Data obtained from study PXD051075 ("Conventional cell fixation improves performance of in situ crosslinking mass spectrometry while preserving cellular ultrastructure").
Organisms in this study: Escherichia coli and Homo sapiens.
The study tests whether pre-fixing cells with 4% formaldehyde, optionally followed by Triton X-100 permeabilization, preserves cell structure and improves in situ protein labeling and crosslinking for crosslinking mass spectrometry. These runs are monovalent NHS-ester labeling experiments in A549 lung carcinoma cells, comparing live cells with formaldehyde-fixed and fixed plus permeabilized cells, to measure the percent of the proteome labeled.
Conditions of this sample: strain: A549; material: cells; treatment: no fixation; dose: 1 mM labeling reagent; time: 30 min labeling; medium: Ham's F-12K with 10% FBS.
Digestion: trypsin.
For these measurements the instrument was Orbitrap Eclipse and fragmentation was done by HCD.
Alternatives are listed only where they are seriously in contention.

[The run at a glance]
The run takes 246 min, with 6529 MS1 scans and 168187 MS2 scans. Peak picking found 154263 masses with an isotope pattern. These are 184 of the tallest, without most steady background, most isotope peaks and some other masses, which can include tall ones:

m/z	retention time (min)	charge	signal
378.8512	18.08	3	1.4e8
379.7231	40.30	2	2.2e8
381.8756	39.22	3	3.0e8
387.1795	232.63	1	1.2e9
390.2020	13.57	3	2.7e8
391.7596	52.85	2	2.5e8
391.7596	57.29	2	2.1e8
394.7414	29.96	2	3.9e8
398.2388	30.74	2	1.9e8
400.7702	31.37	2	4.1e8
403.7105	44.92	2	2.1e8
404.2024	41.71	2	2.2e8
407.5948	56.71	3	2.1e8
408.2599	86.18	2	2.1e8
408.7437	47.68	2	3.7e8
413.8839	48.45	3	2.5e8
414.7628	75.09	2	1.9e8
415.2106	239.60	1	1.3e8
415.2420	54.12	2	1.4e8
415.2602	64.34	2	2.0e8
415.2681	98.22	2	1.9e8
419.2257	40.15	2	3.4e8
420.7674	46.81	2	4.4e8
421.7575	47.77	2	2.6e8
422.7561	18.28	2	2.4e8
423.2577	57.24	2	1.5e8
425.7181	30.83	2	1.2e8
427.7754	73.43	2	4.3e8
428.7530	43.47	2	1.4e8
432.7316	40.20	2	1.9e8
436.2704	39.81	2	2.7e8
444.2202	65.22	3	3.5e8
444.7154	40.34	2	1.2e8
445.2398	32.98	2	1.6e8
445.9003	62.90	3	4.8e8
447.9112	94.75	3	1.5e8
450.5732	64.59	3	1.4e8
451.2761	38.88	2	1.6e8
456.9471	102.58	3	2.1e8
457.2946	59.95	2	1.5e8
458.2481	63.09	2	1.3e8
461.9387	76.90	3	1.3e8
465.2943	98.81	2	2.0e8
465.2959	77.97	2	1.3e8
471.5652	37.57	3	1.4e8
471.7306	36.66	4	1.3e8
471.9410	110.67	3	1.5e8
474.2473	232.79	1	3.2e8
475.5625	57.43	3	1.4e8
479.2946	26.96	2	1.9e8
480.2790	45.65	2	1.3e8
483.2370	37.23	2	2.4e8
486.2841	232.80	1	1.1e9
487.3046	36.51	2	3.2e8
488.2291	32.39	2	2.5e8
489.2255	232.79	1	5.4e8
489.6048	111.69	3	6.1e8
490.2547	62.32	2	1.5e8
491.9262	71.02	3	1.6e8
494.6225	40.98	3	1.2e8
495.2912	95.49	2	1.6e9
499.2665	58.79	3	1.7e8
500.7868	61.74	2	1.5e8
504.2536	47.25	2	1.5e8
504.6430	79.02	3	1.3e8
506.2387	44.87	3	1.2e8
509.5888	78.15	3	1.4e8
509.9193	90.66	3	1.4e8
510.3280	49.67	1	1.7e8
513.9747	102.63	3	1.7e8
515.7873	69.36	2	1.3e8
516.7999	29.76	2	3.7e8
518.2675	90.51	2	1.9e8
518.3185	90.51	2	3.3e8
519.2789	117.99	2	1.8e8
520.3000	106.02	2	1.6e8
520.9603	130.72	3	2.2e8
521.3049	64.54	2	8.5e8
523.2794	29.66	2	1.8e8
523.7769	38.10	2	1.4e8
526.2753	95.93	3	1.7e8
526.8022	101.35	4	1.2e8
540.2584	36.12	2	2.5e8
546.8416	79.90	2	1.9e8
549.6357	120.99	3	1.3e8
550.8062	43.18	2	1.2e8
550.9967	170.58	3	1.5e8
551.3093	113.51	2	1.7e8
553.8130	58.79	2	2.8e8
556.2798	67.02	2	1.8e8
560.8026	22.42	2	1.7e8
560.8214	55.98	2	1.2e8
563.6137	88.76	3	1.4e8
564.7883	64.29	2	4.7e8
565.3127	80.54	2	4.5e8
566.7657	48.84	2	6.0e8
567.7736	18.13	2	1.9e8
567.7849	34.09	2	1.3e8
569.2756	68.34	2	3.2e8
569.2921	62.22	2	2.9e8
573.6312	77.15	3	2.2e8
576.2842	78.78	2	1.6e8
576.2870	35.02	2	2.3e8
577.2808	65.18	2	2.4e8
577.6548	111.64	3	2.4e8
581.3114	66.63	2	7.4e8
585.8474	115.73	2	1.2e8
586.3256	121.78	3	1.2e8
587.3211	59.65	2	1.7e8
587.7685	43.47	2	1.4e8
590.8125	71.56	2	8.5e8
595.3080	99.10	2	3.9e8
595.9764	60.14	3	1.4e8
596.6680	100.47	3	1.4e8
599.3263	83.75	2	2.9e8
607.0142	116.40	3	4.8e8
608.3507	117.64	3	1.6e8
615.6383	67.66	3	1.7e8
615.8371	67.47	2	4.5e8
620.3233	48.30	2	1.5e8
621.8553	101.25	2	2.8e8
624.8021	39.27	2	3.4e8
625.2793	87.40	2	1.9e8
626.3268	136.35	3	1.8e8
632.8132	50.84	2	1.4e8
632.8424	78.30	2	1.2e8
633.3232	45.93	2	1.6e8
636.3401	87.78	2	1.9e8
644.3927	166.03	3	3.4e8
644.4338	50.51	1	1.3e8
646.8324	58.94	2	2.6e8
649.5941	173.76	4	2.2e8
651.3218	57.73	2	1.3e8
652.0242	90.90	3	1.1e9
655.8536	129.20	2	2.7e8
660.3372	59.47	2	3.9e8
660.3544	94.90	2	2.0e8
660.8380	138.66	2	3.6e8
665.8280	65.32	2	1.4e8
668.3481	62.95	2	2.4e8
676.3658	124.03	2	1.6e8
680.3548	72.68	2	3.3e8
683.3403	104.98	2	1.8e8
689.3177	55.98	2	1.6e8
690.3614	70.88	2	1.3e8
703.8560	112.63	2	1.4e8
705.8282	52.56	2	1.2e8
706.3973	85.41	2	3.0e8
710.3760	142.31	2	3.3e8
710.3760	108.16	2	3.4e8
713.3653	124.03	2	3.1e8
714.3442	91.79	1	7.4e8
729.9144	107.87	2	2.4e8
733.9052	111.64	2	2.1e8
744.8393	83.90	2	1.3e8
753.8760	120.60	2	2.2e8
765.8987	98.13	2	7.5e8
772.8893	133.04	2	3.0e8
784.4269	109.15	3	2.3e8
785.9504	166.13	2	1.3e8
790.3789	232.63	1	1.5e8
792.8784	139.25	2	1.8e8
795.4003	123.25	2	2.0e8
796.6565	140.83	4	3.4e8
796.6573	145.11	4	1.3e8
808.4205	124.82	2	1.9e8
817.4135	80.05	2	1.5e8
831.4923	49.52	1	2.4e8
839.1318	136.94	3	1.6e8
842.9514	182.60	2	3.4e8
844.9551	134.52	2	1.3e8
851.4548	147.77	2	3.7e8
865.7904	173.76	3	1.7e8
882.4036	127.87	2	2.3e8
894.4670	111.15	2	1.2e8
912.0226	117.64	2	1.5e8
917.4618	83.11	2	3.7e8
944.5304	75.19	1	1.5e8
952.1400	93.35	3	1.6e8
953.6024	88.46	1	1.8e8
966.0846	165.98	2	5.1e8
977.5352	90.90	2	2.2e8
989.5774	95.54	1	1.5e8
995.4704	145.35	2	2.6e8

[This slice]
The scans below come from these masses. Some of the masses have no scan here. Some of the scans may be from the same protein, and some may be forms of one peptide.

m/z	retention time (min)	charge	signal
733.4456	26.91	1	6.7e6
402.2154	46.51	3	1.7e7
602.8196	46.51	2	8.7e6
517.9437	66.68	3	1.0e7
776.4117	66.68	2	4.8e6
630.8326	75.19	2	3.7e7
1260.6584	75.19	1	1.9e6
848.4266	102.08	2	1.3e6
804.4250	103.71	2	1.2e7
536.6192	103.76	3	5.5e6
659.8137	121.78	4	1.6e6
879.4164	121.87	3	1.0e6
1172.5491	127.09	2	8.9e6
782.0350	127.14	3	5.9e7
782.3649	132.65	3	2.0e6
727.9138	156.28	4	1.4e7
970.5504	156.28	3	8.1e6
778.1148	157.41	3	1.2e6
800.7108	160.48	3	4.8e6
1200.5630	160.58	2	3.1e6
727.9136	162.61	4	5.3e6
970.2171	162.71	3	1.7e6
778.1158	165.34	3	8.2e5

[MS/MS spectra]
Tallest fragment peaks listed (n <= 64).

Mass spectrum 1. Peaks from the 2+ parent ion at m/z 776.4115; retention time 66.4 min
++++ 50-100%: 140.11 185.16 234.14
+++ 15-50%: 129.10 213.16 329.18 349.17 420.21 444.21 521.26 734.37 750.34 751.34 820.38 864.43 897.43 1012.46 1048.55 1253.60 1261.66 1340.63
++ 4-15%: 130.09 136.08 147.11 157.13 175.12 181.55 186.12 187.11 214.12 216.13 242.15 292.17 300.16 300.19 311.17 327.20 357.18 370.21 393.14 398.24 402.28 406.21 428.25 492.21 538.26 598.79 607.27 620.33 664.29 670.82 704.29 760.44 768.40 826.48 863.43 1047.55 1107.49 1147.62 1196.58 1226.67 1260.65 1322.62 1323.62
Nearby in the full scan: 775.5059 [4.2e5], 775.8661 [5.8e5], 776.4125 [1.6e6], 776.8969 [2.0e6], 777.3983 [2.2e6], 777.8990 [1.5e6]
Interpreted peaks: 750.34 y6 | 292.17 b2 | 538.26 y4 | 175.12 y1 | 1047.55 y8 | 863.43 y7 | 136.08 imm(Y) | 406.21 b3 | 1260.65 y10
Peptide: YKNVK[Propionyl]LPDAYER, 0.40

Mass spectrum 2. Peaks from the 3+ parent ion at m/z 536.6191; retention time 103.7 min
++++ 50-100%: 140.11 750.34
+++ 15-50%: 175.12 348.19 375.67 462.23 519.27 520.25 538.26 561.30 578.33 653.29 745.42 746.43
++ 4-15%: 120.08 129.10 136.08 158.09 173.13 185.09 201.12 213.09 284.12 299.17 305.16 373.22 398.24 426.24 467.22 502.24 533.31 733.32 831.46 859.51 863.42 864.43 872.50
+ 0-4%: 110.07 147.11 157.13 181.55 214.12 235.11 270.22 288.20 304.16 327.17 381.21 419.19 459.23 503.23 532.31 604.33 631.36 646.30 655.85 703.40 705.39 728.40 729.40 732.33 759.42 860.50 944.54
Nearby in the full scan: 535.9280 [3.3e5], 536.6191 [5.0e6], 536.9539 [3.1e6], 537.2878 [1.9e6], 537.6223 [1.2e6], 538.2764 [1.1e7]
Interpreted peaks: 750.34 y6 | 538.26 y4 | 561.30 b4 | 375.67 y6(2+) | 348.19 b2 | 462.23 b3 | 653.29 y5 | 175.12 y1 | 520.25 y4-18 | 745.42 b5 | 398.24 int. K[Propionyl]NV | 136.08 imm(Y) | 213.09 int. PD | 533.31 a4 | 863.42 y7 | 284.12 int. PDA | 467.22 y3 | 299.17 int. K[Propionyl]N | 185.09 int. PD-28 | 733.32 y6-17 | 158.09 y1-17 | 373.22 b5(2+) | 728.40 b5-17 | 732.33 y6-18 | 304.16 y2 | 235.11 int. AY | 214.12 int. NV
Peptide: YK[Propionyl]NVK[Propionyl]LPDAYER, 0.85

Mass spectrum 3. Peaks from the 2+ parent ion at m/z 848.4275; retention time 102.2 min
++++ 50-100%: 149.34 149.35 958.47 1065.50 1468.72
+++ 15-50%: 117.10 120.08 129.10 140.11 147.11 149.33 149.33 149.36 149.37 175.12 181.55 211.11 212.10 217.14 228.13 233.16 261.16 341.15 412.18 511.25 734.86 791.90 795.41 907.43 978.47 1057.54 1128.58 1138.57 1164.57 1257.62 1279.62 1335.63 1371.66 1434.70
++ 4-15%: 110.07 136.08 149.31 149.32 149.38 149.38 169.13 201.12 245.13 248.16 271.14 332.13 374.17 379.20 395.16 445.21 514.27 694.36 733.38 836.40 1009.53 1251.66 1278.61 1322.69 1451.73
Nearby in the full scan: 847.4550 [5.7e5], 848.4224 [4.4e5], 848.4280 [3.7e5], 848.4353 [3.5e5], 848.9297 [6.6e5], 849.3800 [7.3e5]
Interpreted peaks: 958.47 y7 | 1468.72 y12 | 734.86 y12(2+) | 341.15 int. PNE | 228.13 b2 | 1057.54 y8 | 412.18 int. PNEA | 1128.58 y9 | 129.10 y1-18 | 795.41 y6 | 211.11 b2-17 | 511.25 int. PNEAV | 1257.62 y10 | 147.11 y1 | 1371.66 y11 | 136.08 imm(Y) | 379.20 y3 | 694.36 y5 | 248.16 y2
Peptide: VQPNEAVYTK[Propionyl]MMTK, 0.90

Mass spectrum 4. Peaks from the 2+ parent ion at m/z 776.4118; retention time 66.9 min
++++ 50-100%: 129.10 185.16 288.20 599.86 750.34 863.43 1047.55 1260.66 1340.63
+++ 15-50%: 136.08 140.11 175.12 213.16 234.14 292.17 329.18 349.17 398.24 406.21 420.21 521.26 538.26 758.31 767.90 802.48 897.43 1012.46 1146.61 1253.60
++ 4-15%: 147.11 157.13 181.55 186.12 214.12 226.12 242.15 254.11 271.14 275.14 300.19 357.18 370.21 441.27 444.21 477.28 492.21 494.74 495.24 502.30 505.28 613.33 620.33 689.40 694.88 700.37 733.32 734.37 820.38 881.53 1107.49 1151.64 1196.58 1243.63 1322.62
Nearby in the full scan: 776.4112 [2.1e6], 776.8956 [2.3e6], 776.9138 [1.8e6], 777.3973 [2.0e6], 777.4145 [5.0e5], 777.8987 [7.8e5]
Compared with scan 2, the neutral mass is about 56.03 Da lighter. Recurring here: scan 2's y1, y4, y6 and y7. Shifted by that mass: that scan's b2 to 292.17, b3 to 406.21, b4 to 505.28, b5 to 689.40.
Interpreted peaks: 750.34 y6 | 1260.66 y10 | 1047.55 y8 | 863.43 y7 | 538.26 y4 | 1146.61 y9 | 292.17 b2 | 175.12 y1 | 406.21 b3 | 398.24 int. NVK[Propionyl] | 767.90 parent-17(2+) | 136.08 imm(Y) | 802.48 b6 | 694.88 y11(2+) | 689.40 b5 | 505.28 b4 | 441.27 b7-18(2+) | 186.12 int. NV-28 | 477.28 a4 | 275.14 b2-17 | 733.32 y6-17 | 214.12 int. NV | 1243.63 y10-17 | 881.53 b7-18
Peptide: YKNVK[Propionyl]LPDAYER, 0.90

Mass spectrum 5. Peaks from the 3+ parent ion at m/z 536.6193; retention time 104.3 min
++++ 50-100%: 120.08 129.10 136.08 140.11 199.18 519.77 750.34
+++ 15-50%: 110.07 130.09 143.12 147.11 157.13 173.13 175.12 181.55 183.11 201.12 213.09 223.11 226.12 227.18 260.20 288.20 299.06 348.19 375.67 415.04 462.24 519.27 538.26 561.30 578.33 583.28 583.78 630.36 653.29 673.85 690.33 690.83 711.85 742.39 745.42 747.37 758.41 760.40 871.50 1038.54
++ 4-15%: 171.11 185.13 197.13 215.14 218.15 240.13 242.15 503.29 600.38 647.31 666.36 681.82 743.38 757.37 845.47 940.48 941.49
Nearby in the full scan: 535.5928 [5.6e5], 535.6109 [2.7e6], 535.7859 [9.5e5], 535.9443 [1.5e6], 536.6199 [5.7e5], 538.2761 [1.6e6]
The same precursor as scan 2. Shared peaks include scan 2's b3, b4, b5, y1, y4, y5, y6 and y6(2+).
Interpreted peaks: 750.34 y6 | 136.08 imm(Y) | 538.26 y4 | 375.67 y6(2+) | 561.30 b4 | 175.12 y1 | 653.29 y5 | 348.19 b2 | 462.24 b3 | 745.42 b5 | 223.11 b3-17(2+)
Peptide: YK[Propionyl]NVK[Propionyl]LPDAYER, 0.85

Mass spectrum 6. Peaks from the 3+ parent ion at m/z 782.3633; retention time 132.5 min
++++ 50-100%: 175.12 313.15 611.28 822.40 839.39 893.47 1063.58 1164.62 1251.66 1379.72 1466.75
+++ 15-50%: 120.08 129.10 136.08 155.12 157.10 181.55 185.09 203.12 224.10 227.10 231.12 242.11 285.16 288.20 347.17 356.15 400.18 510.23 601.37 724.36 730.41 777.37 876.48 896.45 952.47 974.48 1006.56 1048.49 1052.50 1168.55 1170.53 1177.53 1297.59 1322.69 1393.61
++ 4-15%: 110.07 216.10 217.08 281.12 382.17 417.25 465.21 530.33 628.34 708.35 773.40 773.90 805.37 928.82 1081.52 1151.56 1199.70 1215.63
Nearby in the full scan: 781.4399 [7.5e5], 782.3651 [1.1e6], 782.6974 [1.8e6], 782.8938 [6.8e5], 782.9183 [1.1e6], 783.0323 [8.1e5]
Interpreted peaks: 839.39 y7 | 822.40 b7 | 611.28 y5 | 175.12 y1 | 952.47 y8 | 724.36 y6 | 510.23 y4 | 136.08 imm(Y) | 1168.55 y10 | 356.15 int. PEE | 347.17 y3 | 1048.49 b9 | 1297.59 y11 | 120.08 imm(F) | 1177.53 b10 | 1393.61 b12 | 805.37 b7-17 | 708.35 b6 | 1081.52 y9
Peptide: KPGMFFNPEESELDLTYGN[Deamidated]R, 0.98

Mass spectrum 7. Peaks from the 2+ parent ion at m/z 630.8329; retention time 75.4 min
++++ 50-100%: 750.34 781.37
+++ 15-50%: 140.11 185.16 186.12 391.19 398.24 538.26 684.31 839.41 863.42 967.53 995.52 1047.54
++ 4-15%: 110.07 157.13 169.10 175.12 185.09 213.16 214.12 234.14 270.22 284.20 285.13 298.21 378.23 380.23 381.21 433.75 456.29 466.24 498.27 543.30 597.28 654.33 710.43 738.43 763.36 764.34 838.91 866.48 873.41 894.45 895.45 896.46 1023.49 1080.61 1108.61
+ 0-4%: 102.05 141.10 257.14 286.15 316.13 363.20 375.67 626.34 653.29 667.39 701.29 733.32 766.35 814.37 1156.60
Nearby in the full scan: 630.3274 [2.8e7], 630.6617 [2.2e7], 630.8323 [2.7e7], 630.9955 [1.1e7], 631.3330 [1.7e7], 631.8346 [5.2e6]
Relative to scan 4, the neutral mass is about 291.16 Da lighter. Shared peaks include that scan's y1, y4, y6, y7 and y8. Shifted by that mass: that scan's b4 to 214.12 (b2 here), b5 to 398.24 (b3 here).
Interpreted peaks: 750.34 y6 | 398.24 b3 | 863.42 y7 | 1047.54 y8 | 186.12 a2 | 538.26 y4 | 175.12 y1 | 214.12 b2 | 380.23 b3-18 | 381.21 b3-17 | 102.05 imm(E) | 653.29 y5 | 375.67 y6(2+) | 733.32 y6-17 | 286.15 y2-18
Peptide: NVK[Propionyl]LPDAYER, 0.90

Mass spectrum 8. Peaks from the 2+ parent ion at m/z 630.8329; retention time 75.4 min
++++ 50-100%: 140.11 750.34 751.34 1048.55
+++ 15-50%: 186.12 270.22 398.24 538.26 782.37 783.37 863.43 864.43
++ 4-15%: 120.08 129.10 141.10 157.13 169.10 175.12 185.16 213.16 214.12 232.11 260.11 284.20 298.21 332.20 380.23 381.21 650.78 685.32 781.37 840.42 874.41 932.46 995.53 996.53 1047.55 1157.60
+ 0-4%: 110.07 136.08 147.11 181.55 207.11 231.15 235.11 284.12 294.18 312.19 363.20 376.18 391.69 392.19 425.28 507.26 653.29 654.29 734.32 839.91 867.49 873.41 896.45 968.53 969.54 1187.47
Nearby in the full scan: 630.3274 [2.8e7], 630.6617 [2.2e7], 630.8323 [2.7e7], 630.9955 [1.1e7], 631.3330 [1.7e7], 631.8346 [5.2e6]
Same precursor as scan 7 and at about the same time. Shared peaks include scan 7's b2, b3, y1, y4, y5, y6, y7 and y8.
Interpreted peaks: 750.34 y6 | 398.24 b3 | 186.12 a2 | 538.26 y4 | 863.43 y7 | 175.12 y1 | 214.12 b2 | 1047.55 y8 | 380.23 b3-18 | 381.21 b3-17 | 136.08 imm(Y) | 284.12 int. PDA | 653.29 y5
Peptide: NVK[Propionyl]LPDAYER, 0.90

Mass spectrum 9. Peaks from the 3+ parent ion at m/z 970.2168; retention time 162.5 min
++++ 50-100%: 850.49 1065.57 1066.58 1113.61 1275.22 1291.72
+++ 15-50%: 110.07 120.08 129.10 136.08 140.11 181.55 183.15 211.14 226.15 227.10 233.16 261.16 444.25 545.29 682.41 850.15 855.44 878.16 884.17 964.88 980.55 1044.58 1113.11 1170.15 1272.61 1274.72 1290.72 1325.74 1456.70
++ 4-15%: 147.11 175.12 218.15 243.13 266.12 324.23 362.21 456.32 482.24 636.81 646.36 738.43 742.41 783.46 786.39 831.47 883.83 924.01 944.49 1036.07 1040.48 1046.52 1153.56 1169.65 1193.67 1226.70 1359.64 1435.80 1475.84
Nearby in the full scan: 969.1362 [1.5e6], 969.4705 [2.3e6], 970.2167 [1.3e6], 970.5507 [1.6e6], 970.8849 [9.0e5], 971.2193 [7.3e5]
Interpreted peaks: 1066.58 y9+i | 1065.57 y9 | 1291.72 y11+i | 1290.72 y11 | 855.44 y7 | 261.16 b2 | 233.16 a2 | 120.08 imm(F) | 136.08 imm(Y) | 110.07 imm(H) | 362.21 b3 | 175.12 y1 | 1193.67 y10 | 482.24 y4 | 324.23 int. PLL
Peptide: IFTPLLHQIELEK[Propionyl]PKPIPYIYGSR, 0.30

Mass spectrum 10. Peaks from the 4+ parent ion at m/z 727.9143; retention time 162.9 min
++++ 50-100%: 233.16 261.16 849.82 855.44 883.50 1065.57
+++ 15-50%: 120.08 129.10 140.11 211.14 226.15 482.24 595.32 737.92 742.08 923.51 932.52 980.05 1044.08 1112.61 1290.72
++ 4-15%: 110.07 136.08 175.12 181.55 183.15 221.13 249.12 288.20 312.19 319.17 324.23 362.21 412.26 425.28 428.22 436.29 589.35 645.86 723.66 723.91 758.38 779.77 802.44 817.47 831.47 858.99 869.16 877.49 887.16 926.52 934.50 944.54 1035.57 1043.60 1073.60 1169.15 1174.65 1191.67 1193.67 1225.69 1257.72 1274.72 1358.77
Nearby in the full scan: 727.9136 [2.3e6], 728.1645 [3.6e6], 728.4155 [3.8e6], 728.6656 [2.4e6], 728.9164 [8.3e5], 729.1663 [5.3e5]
Interpreted peaks: 233.16 a2 | 1065.57 y9 | 849.82 y21(3+) | 883.50 y22(3+) | 261.16 b2 | 855.44 y7 | 120.08 imm(F) | 226.15 int. PK | 1112.61 y18(2+) | 1290.72 y11 | 482.24 y4 | 1044.08 y17(2+) | 980.05 y16(2+) | 923.51 y15(2+) | 932.52 y23(3+) | 737.92 y12(2+) | 595.32 y5 | 211.14 int. PL | 742.08 y18(3+) | 1169.15 y19(2+) | 362.21 b3 | 183.15 int. PL-28 | 319.17 y3 | 175.12 y1 | 249.12 int. FT | 312.19 int. TPL | 1358.77 b23-18(2+) | 858.99 y14(2+) | 428.22 y7(2+) | 758.38 y6 | 1193.67 y10 | 1035.57 y17-17(2+) | 436.29 int. PKPI | 779.77 y19(3+) | 645.86 y11(2+) | 110.07 imm(H) | 589.35 int. PLLHQ | 817.47 y20(3+) | 221.13 int. FT-28 | 723.66 parent-17(4+) | 136.08 imm(Y) | 802.44 y13(2+) | 425.28 int. TPLL | 723.91 parent-17(4+)+i | 1225.69 y20(2+) | 324.23 int. PLL
Peptide: IFTPLLHQIELEK[Propionyl]PKPIPYIYGSR, 0.90

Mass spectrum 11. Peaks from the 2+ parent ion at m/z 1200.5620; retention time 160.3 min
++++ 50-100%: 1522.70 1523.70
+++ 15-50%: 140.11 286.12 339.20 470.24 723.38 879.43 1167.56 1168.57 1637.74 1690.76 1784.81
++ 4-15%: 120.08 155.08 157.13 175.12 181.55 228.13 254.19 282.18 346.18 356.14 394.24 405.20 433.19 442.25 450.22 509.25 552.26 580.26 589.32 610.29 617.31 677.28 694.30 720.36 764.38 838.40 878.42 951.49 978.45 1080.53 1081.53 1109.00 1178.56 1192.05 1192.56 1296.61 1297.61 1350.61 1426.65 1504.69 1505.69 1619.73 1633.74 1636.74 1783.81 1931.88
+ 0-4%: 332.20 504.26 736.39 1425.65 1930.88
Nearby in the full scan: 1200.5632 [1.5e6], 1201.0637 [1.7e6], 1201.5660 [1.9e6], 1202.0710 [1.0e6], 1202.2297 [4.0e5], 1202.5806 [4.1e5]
Interpreted peaks: 1522.70 y13 | 339.20 b3 | 723.38 y6 | 1168.57 y10+i | 286.12 int. PGM | 470.24 b4 | 1167.56 y10 | 878.42 b7 | 1636.74 y14 | 433.19 int. PGMF | 1297.61 y11+i | 610.29 y5 | 155.08 int. PG | 282.18 b2 | 509.25 y4 | 617.31 b5 | 175.12 y1 | 254.19 a2 | 838.40 y7 | 1296.61 y11 | 346.18 y3 | 442.25 a4 | 580.26 int. PGMFF | 951.49 y8 | 764.38 b6 | 589.32 a5 | 694.30 int. PGMFFN | 1192.56 parent-17(2+)+i | 1619.73 y14-17 | 1783.81 y15 | 120.08 imm(F) | 1505.69 y13-18+i | 1081.53 y9+i | 157.13 a1 | 1080.53 y9 | 356.14 int. PEE | 1504.69 y13-18 | 1192.05 parent-17(2+) | 736.39 a6 | 1425.65 y12 | 1930.88 y16
Peptide: K[Propionyl]PGMFFNPEESELDLTYGNR, 0.90

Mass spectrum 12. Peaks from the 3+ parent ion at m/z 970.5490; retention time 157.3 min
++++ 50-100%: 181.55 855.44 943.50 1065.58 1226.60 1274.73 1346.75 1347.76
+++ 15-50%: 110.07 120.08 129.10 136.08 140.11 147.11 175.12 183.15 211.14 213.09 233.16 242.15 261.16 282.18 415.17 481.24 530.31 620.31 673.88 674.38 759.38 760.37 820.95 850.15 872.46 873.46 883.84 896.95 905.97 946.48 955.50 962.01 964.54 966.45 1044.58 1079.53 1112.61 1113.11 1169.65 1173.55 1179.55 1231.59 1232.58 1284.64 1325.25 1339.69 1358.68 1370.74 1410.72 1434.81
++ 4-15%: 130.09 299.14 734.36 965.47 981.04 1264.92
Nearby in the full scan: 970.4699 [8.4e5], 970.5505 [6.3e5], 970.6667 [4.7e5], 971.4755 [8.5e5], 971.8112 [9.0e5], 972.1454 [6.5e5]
Interpreted peaks: 1065.58 y9 | 1347.76 y11 | 1274.73 y21(2+) | 855.44 y7 | 1113.11 y18(2+) | 120.08 imm(F) | 850.15 y21(3+) | 261.16 b2 | 110.07 imm(H) | 233.16 a2 | 136.08 imm(Y) | 175.12 y1 | 674.38 y11(2+) | 883.84 y22(3+) | 1169.65 y19(2+) | 1434.81 b12 | 1325.25 y22(2+) | 1044.58 y17(2+) | 964.54 parent-18(3+)
Peptide: IFTPLLHQIELEKPK[Carbamidomethyl]PIPYIYGSR, 0.40

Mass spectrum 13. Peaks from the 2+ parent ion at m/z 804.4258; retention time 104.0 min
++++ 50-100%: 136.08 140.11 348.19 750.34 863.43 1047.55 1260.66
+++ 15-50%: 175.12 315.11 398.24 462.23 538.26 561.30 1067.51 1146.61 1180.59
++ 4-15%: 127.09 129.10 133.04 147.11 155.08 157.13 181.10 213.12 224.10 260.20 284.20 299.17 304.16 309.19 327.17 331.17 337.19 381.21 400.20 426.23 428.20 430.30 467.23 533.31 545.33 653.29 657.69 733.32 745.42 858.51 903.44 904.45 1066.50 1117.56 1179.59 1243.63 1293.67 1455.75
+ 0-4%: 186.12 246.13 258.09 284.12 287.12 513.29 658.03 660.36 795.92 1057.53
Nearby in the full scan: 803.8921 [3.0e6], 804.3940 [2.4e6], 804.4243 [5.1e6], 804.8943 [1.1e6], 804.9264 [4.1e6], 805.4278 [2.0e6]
Same neutral mass as scan 5, in a different charge state and at about the same time. Shared peaks include that scan's b2, b3, b4, b5, y1, y4, y5 and y6.
Interpreted peaks: 750.34 y6 | 1260.66 y10 | 1047.55 y8 | 348.19 b2 | 136.08 imm(Y) | 863.43 y7 | 538.26 y4 | 462.23 b3 | 1146.61 y9 | 398.24 int. K[Propionyl]NV | 561.30 b4 | 175.12 y1 | 299.17 int. K[Propionyl]N | 331.17 b2-17 | 1243.63 y10-17 | 533.31 a4 | 745.42 b5 | 733.32 y6-17 | 467.23 y3 | 858.51 b6 | 304.16 y2 | 284.20 int. VK[Propionyl] | 653.29 y5 | 795.92 parent-17(2+) | 284.12 int. PDA
Peptide: YK[Propionyl]NVK[Propionyl]LPDAYER, 0.90

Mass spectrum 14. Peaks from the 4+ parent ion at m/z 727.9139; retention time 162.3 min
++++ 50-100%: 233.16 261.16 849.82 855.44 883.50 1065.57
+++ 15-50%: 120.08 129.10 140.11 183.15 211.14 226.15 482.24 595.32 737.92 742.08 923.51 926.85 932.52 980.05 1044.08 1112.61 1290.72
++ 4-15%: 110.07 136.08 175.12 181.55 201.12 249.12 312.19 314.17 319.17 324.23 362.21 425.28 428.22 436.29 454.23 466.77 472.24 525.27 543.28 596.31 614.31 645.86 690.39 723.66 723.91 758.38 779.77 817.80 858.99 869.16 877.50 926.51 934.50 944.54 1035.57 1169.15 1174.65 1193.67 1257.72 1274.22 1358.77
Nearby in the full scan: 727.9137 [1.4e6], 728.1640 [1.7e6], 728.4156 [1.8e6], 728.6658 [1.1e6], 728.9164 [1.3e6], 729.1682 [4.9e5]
Same precursor as scan 10. The peaks in common include that scan's y17(2+), y18(2+), y18(3+), y19(2+), y19(3+), y21(3+), y22(3+) and y23(3+).
Interpreted peaks: 233.16 a2 | 849.82 y21(3+) | 1065.57 y9 | 883.50 y22(3+) | 261.16 b2 | 855.44 y7 | 120.08 imm(F) | 1112.61 y18(2+) | 226.15 int. PK | 1290.72 y11 | 482.24 y4 | 1044.08 y17(2+) | 980.05 y16(2+) | 742.08 y18(3+) | 923.51 y15(2+) | 737.92 y12(2+) | 932.52 y23(3+) | 595.32 y5 | 211.14 int. PL | 183.15 int. PL-28 | 1169.15 y19(2+) | 136.08 imm(Y) | 362.21 b3 | 758.38 y6 | 175.12 y1 | 858.99 y14(2+) | 312.19 int. TPL | 723.66 parent-17(4+) | 319.17 y3 | 1035.57 y17-17(2+) | 249.12 int. FT | 428.22 y7(2+) | 1358.77 b23-18(2+) | 1193.67 y10 | 779.77 y19(3+) | 110.07 imm(H) | 436.29 int. PKPI | 314.17 int. EK[Propionyl] | 645.86 y11(2+) | 425.28 int. TPLL | 723.91 parent-17(4+)+i | 324.23 int. PLL | 1274.22 y21(2+) | 466.77 b8-18(2+)
Peptide: IFTPLLHQIELEK[Propionyl]PKPIPYIYGSR, 0.90

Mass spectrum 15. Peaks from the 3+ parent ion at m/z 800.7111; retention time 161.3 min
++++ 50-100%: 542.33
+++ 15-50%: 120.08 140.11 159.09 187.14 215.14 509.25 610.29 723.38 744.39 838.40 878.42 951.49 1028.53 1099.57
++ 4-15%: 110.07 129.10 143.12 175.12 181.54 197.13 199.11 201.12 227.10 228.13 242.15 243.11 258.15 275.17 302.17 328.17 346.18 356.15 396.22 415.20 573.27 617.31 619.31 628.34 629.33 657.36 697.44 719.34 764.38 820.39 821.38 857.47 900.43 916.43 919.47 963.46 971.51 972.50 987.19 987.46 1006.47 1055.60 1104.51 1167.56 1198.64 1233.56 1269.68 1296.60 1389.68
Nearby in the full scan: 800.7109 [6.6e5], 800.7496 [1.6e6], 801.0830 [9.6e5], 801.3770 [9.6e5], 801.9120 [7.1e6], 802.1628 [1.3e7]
Interpreted peaks: 878.42 b7 | 838.40 y7 | 610.29 y5 | 951.49 y8 | 723.38 y6 | 509.25 y4 | 120.08 imm(F) | 175.12 y1 | 1167.56 y10 | 356.15 int. PEE | 764.38 b6 | 1296.60 y11 | 346.18 y3 | 820.39 y7-18 | 1104.51 b9 | 1233.56 b10 | 821.38 y7-17 | 617.31 b5
Peptide: [Propionyl]-KPGMFFNPEESELDLTYGNR, 0.25; alternatively K[Propionyl]PGMFFNPEESELDLTYGNR, 0.25

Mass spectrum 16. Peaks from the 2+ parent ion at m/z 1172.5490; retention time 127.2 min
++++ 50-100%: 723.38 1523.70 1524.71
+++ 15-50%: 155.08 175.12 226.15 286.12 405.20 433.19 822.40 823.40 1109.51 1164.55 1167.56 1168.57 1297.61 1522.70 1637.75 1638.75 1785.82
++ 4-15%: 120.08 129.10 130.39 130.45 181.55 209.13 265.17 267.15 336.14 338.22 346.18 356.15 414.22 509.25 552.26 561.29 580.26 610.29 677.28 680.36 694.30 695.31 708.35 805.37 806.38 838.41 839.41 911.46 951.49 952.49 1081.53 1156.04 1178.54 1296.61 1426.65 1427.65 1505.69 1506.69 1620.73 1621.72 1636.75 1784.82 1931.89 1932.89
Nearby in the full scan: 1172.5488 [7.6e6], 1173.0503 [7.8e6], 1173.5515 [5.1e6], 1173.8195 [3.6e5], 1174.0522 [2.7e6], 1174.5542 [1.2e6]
Compared with scan 6, the neutral mass is about 0.98 Da lighter. Recurring here: scan 6's b6, b7 and y1. Shifted by that mass: that scan's y3 to 346.18, y4 to 509.25, y5 to 610.29, y6 to 723.38, y7 to 838.41.
Interpreted peaks: 723.38 y6 | 1522.70 y13 | 286.12 int. PGM | 1168.57 y10+i | 433.19 int. PGMF | 822.40 b7 | 226.15 b2 | 175.12 y1 | 1167.56 y10 | 610.29 y5 | 708.35 b6 | 509.25 y4 | 952.49 y8+i | 346.18 y3 | 561.29 b5 | 951.49 y8 | 1506.69 b13 | 806.38 b7-17+i | 414.22 b4 | 805.37 b7-17 | 580.26 b10-18(2+) | 120.08 imm(F) | 1621.72 b14 | 1296.61 y11 | 265.17 b3-18 | 838.41 y7 | 1636.75 y14 | 694.30 int. PGMFFN | 1505.69 y13-17 | 209.13 b2-17 | 336.14 int. GMF | 356.15 int. PEE | 680.36 a6
Peptide: KPGMFFNPEESELDLTYGNR, 0.99

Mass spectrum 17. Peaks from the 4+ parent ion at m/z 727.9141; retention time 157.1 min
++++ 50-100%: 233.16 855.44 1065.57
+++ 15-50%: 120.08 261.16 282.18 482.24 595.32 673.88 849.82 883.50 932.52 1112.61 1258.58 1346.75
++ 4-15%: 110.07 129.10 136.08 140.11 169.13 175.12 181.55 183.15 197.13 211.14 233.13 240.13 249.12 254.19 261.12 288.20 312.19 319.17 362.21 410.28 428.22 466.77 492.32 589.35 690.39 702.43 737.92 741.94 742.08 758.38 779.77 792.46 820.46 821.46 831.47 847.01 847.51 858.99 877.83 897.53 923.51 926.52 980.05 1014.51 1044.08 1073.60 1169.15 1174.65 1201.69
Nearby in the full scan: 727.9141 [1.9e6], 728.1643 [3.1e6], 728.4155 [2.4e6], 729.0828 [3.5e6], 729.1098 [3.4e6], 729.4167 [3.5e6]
The same precursor as scan 14, but 5 min earlier. A modification may sit on another residue here, which would move the fragments between the two sites. Recurring here: scan 14's y17(2+), y18(2+), y18(3+), y19(2+), y19(3+), y21(3+), y22(3+) and y23(3+).
Interpreted peaks: 855.44 y7 | 233.16 a2 | 1065.57 y9 | 261.16 b2 | 1346.75 y11 | 849.82 y21(3+) | 883.50 y22(3+) | 120.08 imm(F) | 673.88 y11(2+) | 282.18 int. PK[Propionyl] | 1112.61 y18(2+) | 482.24 y4 | 932.52 y23(3+) | 595.32 y5 | 980.05 y16(2+) | 428.22 y7(2+) | 1044.08 y17(2+) | 758.38 y6 | 362.21 b3 | 183.15 int. PL-28 | 211.14 int. PL | 737.92 y12(2+) | 136.08 imm(Y) | 742.08 y18(3+) | 923.51 y15(2+) | 249.12 int. FT | 312.19 int. TPL | 589.35 int. PLLHQ | 254.19 int. PK[Propionyl]-28 | 233.13 int. PY-28 | 319.17 y3 | 410.28 int. KPK[Propionyl] | 466.77 b8-18(2+) | 1169.15 y19(2+) | 175.12 y1 | 110.07 imm(H) | 858.99 y14(2+) | 779.77 y19(3+) | 492.32 int. PK[Propionyl]PI | 261.12 int. PY | 702.43 int. PLLHQI
Peptide: IFTPLLHQIELEKPK[Propionyl]PIPYIYGSR, 0.80

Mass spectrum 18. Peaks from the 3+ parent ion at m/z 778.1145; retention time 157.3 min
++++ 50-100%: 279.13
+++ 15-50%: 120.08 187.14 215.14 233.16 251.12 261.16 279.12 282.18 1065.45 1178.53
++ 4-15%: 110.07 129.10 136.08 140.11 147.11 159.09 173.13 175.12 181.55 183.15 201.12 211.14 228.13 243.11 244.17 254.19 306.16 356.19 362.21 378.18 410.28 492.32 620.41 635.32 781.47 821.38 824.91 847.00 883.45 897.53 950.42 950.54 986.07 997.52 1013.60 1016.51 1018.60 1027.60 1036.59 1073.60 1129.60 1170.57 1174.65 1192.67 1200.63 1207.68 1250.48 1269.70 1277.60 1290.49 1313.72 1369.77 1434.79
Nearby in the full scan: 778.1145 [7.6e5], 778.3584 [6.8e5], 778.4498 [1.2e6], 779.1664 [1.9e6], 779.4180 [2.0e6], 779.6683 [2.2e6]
Interpreted peaks: 279.13 y2 | 233.16 a2 | 261.16 b2 | 120.08 imm(F) | 136.08 imm(Y) | 986.07 y16(2+) | 1036.59 y17(2+) | 1434.79 b12 | 492.32 int. PK[Propionyl]PI | 362.21 b3 | 1192.67 b10 | 1174.65 b10-18 | 110.07 imm(H) | 950.54 b8 | 1269.70 y10 | 410.28 int. KPK[Propionyl] | 1018.60 b17-18(2+)
Peptide: IFTPLLHQIELEKPK[Propionyl]PIPY, 0.35; alternatively IFTPLLHQIELEK[Propionyl]PKPIPY, 0.05

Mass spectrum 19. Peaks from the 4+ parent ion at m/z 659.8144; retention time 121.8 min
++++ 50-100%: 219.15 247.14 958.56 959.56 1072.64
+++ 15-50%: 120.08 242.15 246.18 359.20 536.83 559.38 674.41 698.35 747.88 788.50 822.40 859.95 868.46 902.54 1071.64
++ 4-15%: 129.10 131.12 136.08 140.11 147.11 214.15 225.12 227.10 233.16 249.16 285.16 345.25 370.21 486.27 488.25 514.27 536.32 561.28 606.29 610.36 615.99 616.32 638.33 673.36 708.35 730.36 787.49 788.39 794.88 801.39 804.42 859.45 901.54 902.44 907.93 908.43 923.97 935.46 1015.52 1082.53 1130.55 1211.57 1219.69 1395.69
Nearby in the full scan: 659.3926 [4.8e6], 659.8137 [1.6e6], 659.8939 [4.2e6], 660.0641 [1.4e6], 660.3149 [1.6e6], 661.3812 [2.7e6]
Relative to scan 6, this peptide measures about 291.16 Da heavier. The peaks in common include scan 6's b6 and b7. Shifted by that mass: that scan's y3 to 638.33 (y5 here), y4 to 801.39 (y6 here), y5 to 902.44 (y7 here), y6 to 1015.52 (y8 here), y7 to 1130.55 (y9 here).
Interpreted peaks: 120.08 imm(F) | 822.40 b7 | 801.39 y6 | 638.33 y5 | 902.44 y7 | 136.08 imm(Y) | 129.10 y1-18 | 147.11 y1 | 794.88 y13(2+) | 708.35 b6 | 908.43 y15(2+)+i | 561.28 b5 | 907.93 y15(2+) | 1130.55 y9 | 730.36 y12(2+) | 1015.52 y8
Peptide: KPGMFFNPEESELDLTYGN[Deamidated]RYK, 0.90

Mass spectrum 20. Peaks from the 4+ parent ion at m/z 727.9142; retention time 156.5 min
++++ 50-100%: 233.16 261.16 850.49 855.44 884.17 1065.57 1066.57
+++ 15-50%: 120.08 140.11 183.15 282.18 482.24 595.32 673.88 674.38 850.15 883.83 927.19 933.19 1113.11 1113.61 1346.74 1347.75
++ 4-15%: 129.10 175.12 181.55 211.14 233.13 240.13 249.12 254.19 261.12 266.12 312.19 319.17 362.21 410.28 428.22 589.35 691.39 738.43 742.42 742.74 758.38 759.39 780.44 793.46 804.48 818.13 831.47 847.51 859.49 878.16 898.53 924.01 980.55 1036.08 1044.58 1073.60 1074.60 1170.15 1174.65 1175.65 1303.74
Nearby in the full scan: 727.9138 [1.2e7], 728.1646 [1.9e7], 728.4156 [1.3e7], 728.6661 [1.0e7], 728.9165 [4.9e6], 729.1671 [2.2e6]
Interpreted peaks: 233.16 a2 | 855.44 y7 | 261.16 b2 | 1065.57 y9 | 120.08 imm(F) | 282.18 int. PK[Propionyl] | 1346.74 y11 | 482.24 y4 | 595.32 y5 | 183.15 int. PL-28 | 673.88 y11(2+) | 362.21 b3 | 211.14 int. PL | 249.12 int. FT | 428.22 y7(2+) | 254.19 int. PK[Propionyl]-28 | 1175.65 b10-17 | 758.38 y6 | 312.19 int. TPL | 233.13 int. PY-28 | 319.17 y3 | 589.35 int. PLLHQ | 266.12 int. HQ | 261.12 int. PY | 410.28 int. KPK[Propionyl] | 804.48 b7-18 | 175.12 y1
Peptide: IFTPLLHQIELEKPK[Propionyl]PIPYIYGSR, 0.40

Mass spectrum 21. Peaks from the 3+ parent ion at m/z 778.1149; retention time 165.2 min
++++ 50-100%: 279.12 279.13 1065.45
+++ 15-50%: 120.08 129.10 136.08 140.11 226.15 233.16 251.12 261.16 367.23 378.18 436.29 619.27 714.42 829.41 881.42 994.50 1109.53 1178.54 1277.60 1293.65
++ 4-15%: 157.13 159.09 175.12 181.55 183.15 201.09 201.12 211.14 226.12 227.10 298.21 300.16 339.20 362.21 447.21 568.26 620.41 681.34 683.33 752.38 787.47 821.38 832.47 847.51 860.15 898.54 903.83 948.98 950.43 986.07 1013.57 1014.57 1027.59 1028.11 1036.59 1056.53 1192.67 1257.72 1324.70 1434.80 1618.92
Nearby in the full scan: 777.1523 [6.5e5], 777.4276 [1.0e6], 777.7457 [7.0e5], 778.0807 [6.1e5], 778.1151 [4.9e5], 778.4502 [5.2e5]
Interpreted peaks: 279.13 y2 | 233.16 a2 | 120.08 imm(F) | 136.08 imm(Y) | 261.16 b2 | 436.29 int. PKPI | 714.42 y6 | 1027.59 y8 | 986.07 y16(2+) | 1618.92 b13 | 1036.59 y17(2+) | 1192.67 b10 | 898.54 y7 | 1434.80 b12 | 362.21 b3
Peptide: IFTPLLHQIELEK[Propionyl]PKPIPY, 0.40

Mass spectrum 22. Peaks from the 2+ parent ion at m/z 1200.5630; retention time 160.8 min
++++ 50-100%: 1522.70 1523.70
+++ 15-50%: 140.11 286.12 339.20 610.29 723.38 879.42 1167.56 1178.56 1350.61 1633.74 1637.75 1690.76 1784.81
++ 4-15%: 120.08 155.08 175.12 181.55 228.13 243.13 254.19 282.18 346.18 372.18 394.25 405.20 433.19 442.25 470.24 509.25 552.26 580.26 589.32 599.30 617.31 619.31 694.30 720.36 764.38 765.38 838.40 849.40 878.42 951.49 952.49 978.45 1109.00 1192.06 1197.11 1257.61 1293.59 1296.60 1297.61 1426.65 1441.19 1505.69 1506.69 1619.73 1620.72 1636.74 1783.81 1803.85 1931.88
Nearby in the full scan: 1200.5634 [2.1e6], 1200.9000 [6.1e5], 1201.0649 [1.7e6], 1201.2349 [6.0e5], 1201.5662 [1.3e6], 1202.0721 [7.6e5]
Same precursor as scan 11. The peaks in common include that scan's y6, y7, y8, y10, y11, y13, y14 and y15.
Interpreted peaks: 1523.70 y13+i | 1522.70 y13 | 339.20 b3 | 723.38 y6 | 286.12 int. PGM | 1167.56 y10 | 610.29 y5 | 470.24 b4 | 878.42 b7 | 1636.74 y14 | 175.12 y1 | 1297.61 y11+i | 282.18 b2 | 617.31 b5 | 580.26 int. PGMFF | 346.18 y3 | 433.19 int. PGMF | 442.25 a4 | 1620.72 y14-17+i | 509.25 y4 | 1296.60 y11 | 694.30 int. PGMFFN | 838.40 y7 | 254.19 a2 | 589.32 a5 | 1783.81 y15 | 120.08 imm(F) | 1192.06 parent-17(2+) | 952.49 y8+i | 1506.69 y13-17+i | 599.30 b5-18 | 1505.69 y13-17 | 951.49 y8 | 764.38 b6 | 1619.73 y14-17
Peptide: K[Propionyl]PGMFFNPEESELDLTYGNR, 0.90

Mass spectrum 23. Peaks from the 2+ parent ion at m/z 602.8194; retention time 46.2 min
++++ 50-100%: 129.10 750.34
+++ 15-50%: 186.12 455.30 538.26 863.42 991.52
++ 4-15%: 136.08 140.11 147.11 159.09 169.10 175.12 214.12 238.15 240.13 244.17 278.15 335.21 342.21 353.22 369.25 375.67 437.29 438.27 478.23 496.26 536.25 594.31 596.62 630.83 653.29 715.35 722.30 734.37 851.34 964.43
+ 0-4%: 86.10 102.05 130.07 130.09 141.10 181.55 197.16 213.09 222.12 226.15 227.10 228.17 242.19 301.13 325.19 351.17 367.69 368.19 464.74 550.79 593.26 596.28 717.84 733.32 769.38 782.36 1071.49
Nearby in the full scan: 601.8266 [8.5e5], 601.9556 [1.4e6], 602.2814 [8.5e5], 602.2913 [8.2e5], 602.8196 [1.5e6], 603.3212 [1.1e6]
Against scan 7, the neutral mass is about 56.03 Da lighter. The peaks in common include that scan's b2, y1, y4, y5, y6, y6(2+) and y7. Moved by the same mass: that scan's b3 to 342.21, y8 to 991.52.
Interpreted peaks: 750.34 y6 | 863.42 y7 | 186.12 a2 | 991.52 y8 | 538.26 y4 | 455.30 b4 | 214.12 b2 | 496.26 y8(2+) | 175.12 y1 | 437.29 b4-18 | 342.21 b3 | 375.67 y6(2+) | 594.31 parent-17(2+) | 136.08 imm(Y) | 438.27 b4-17 | 653.29 y5 | 325.19 b3-17 | 86.10 imm(L/I) | 242.19 int. KL | 102.05 imm(E) | 228.17 int. VK | 733.32 y6-17 | 213.09 int. PD
Peptide: NVKLPDAYER, 0.99

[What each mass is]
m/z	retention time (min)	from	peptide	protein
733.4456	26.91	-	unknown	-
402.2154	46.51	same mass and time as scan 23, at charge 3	NVKLPDAYER	G6PD
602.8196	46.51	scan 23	NVKLPDAYER	G6PD
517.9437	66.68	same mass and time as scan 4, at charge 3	YKNVK[Propionyl]LPDAYER	G6PD
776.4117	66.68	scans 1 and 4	YKNVK[Propionyl]LPDAYER	G6PD
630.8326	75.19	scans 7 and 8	NVK[Propionyl]LPDAYER	G6PD
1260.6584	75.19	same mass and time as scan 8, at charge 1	NVK[Propionyl]LPDAYER	G6PD
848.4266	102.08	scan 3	VQPNEAVYTK[Propionyl]MMTK	G6PD
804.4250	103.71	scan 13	YK[Propionyl]NVK[Propionyl]LPDAYER	G6PD
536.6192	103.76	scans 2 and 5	YK[Propionyl]NVK[Propionyl]LPDAYER	G6PD
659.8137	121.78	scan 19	KPGMFFNPEESELDLTYGN[Deamidated]RYK	G6PD
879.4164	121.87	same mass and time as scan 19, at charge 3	KPGMFFNPEESELDLTYGN[Deamidated]RYK	G6PD
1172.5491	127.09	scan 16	KPGMFFNPEESELDLTYGNR	G6PD
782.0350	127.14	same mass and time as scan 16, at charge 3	KPGMFFNPEESELDLTYGNR	G6PD
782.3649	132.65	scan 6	KPGMFFNPEESELDLTYGN[Deamidated]R	G6PD
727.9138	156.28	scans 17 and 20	IFTPLLHQIELEKPK[Propionyl]PIPYIYGSR (uncertain)	G6PD, if the peptide is right
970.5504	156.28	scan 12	IFTPLLHQIELEKPK[Carbamidomethyl]PIPYIYGSR (only a guess)	G6PD, if the peptide is right
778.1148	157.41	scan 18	IFTPLLHQIELEKPK[Propionyl]PIPY (only a guess)	G6PD, if the peptide is right
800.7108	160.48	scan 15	[Propionyl]-KPGMFFNPEESELDLTYGNR (only a guess)	G6PD, if the peptide is right
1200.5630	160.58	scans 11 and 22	K[Propionyl]PGMFFNPEESELDLTYGNR	G6PD
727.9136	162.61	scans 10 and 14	IFTPLLHQIELEK[Propionyl]PKPIPYIYGSR	G6PD
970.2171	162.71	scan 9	IFTPLLHQIELEK[Propionyl]PKPIPYIYGSR (only a guess)	G6PD, if the peptide is right
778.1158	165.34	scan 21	IFTPLLHQIELEK[Propionyl]PKPIPY (only a guess)	G6PD, if the peptide is right

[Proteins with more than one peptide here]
- Scans 2, 3, 4, 5, 6, 7, 8, 10, 11, 13, 14, 16, 19, 22 and 23: 6 peptides of Glucose-6-phosphate 1-dehydrogenase (G6PD, P11413). These scans cover residues 394-439 and 464-487 of its 515 residues. Scans 1, 9, 12, 15, 17, 18, 20 and 21 may belong here too.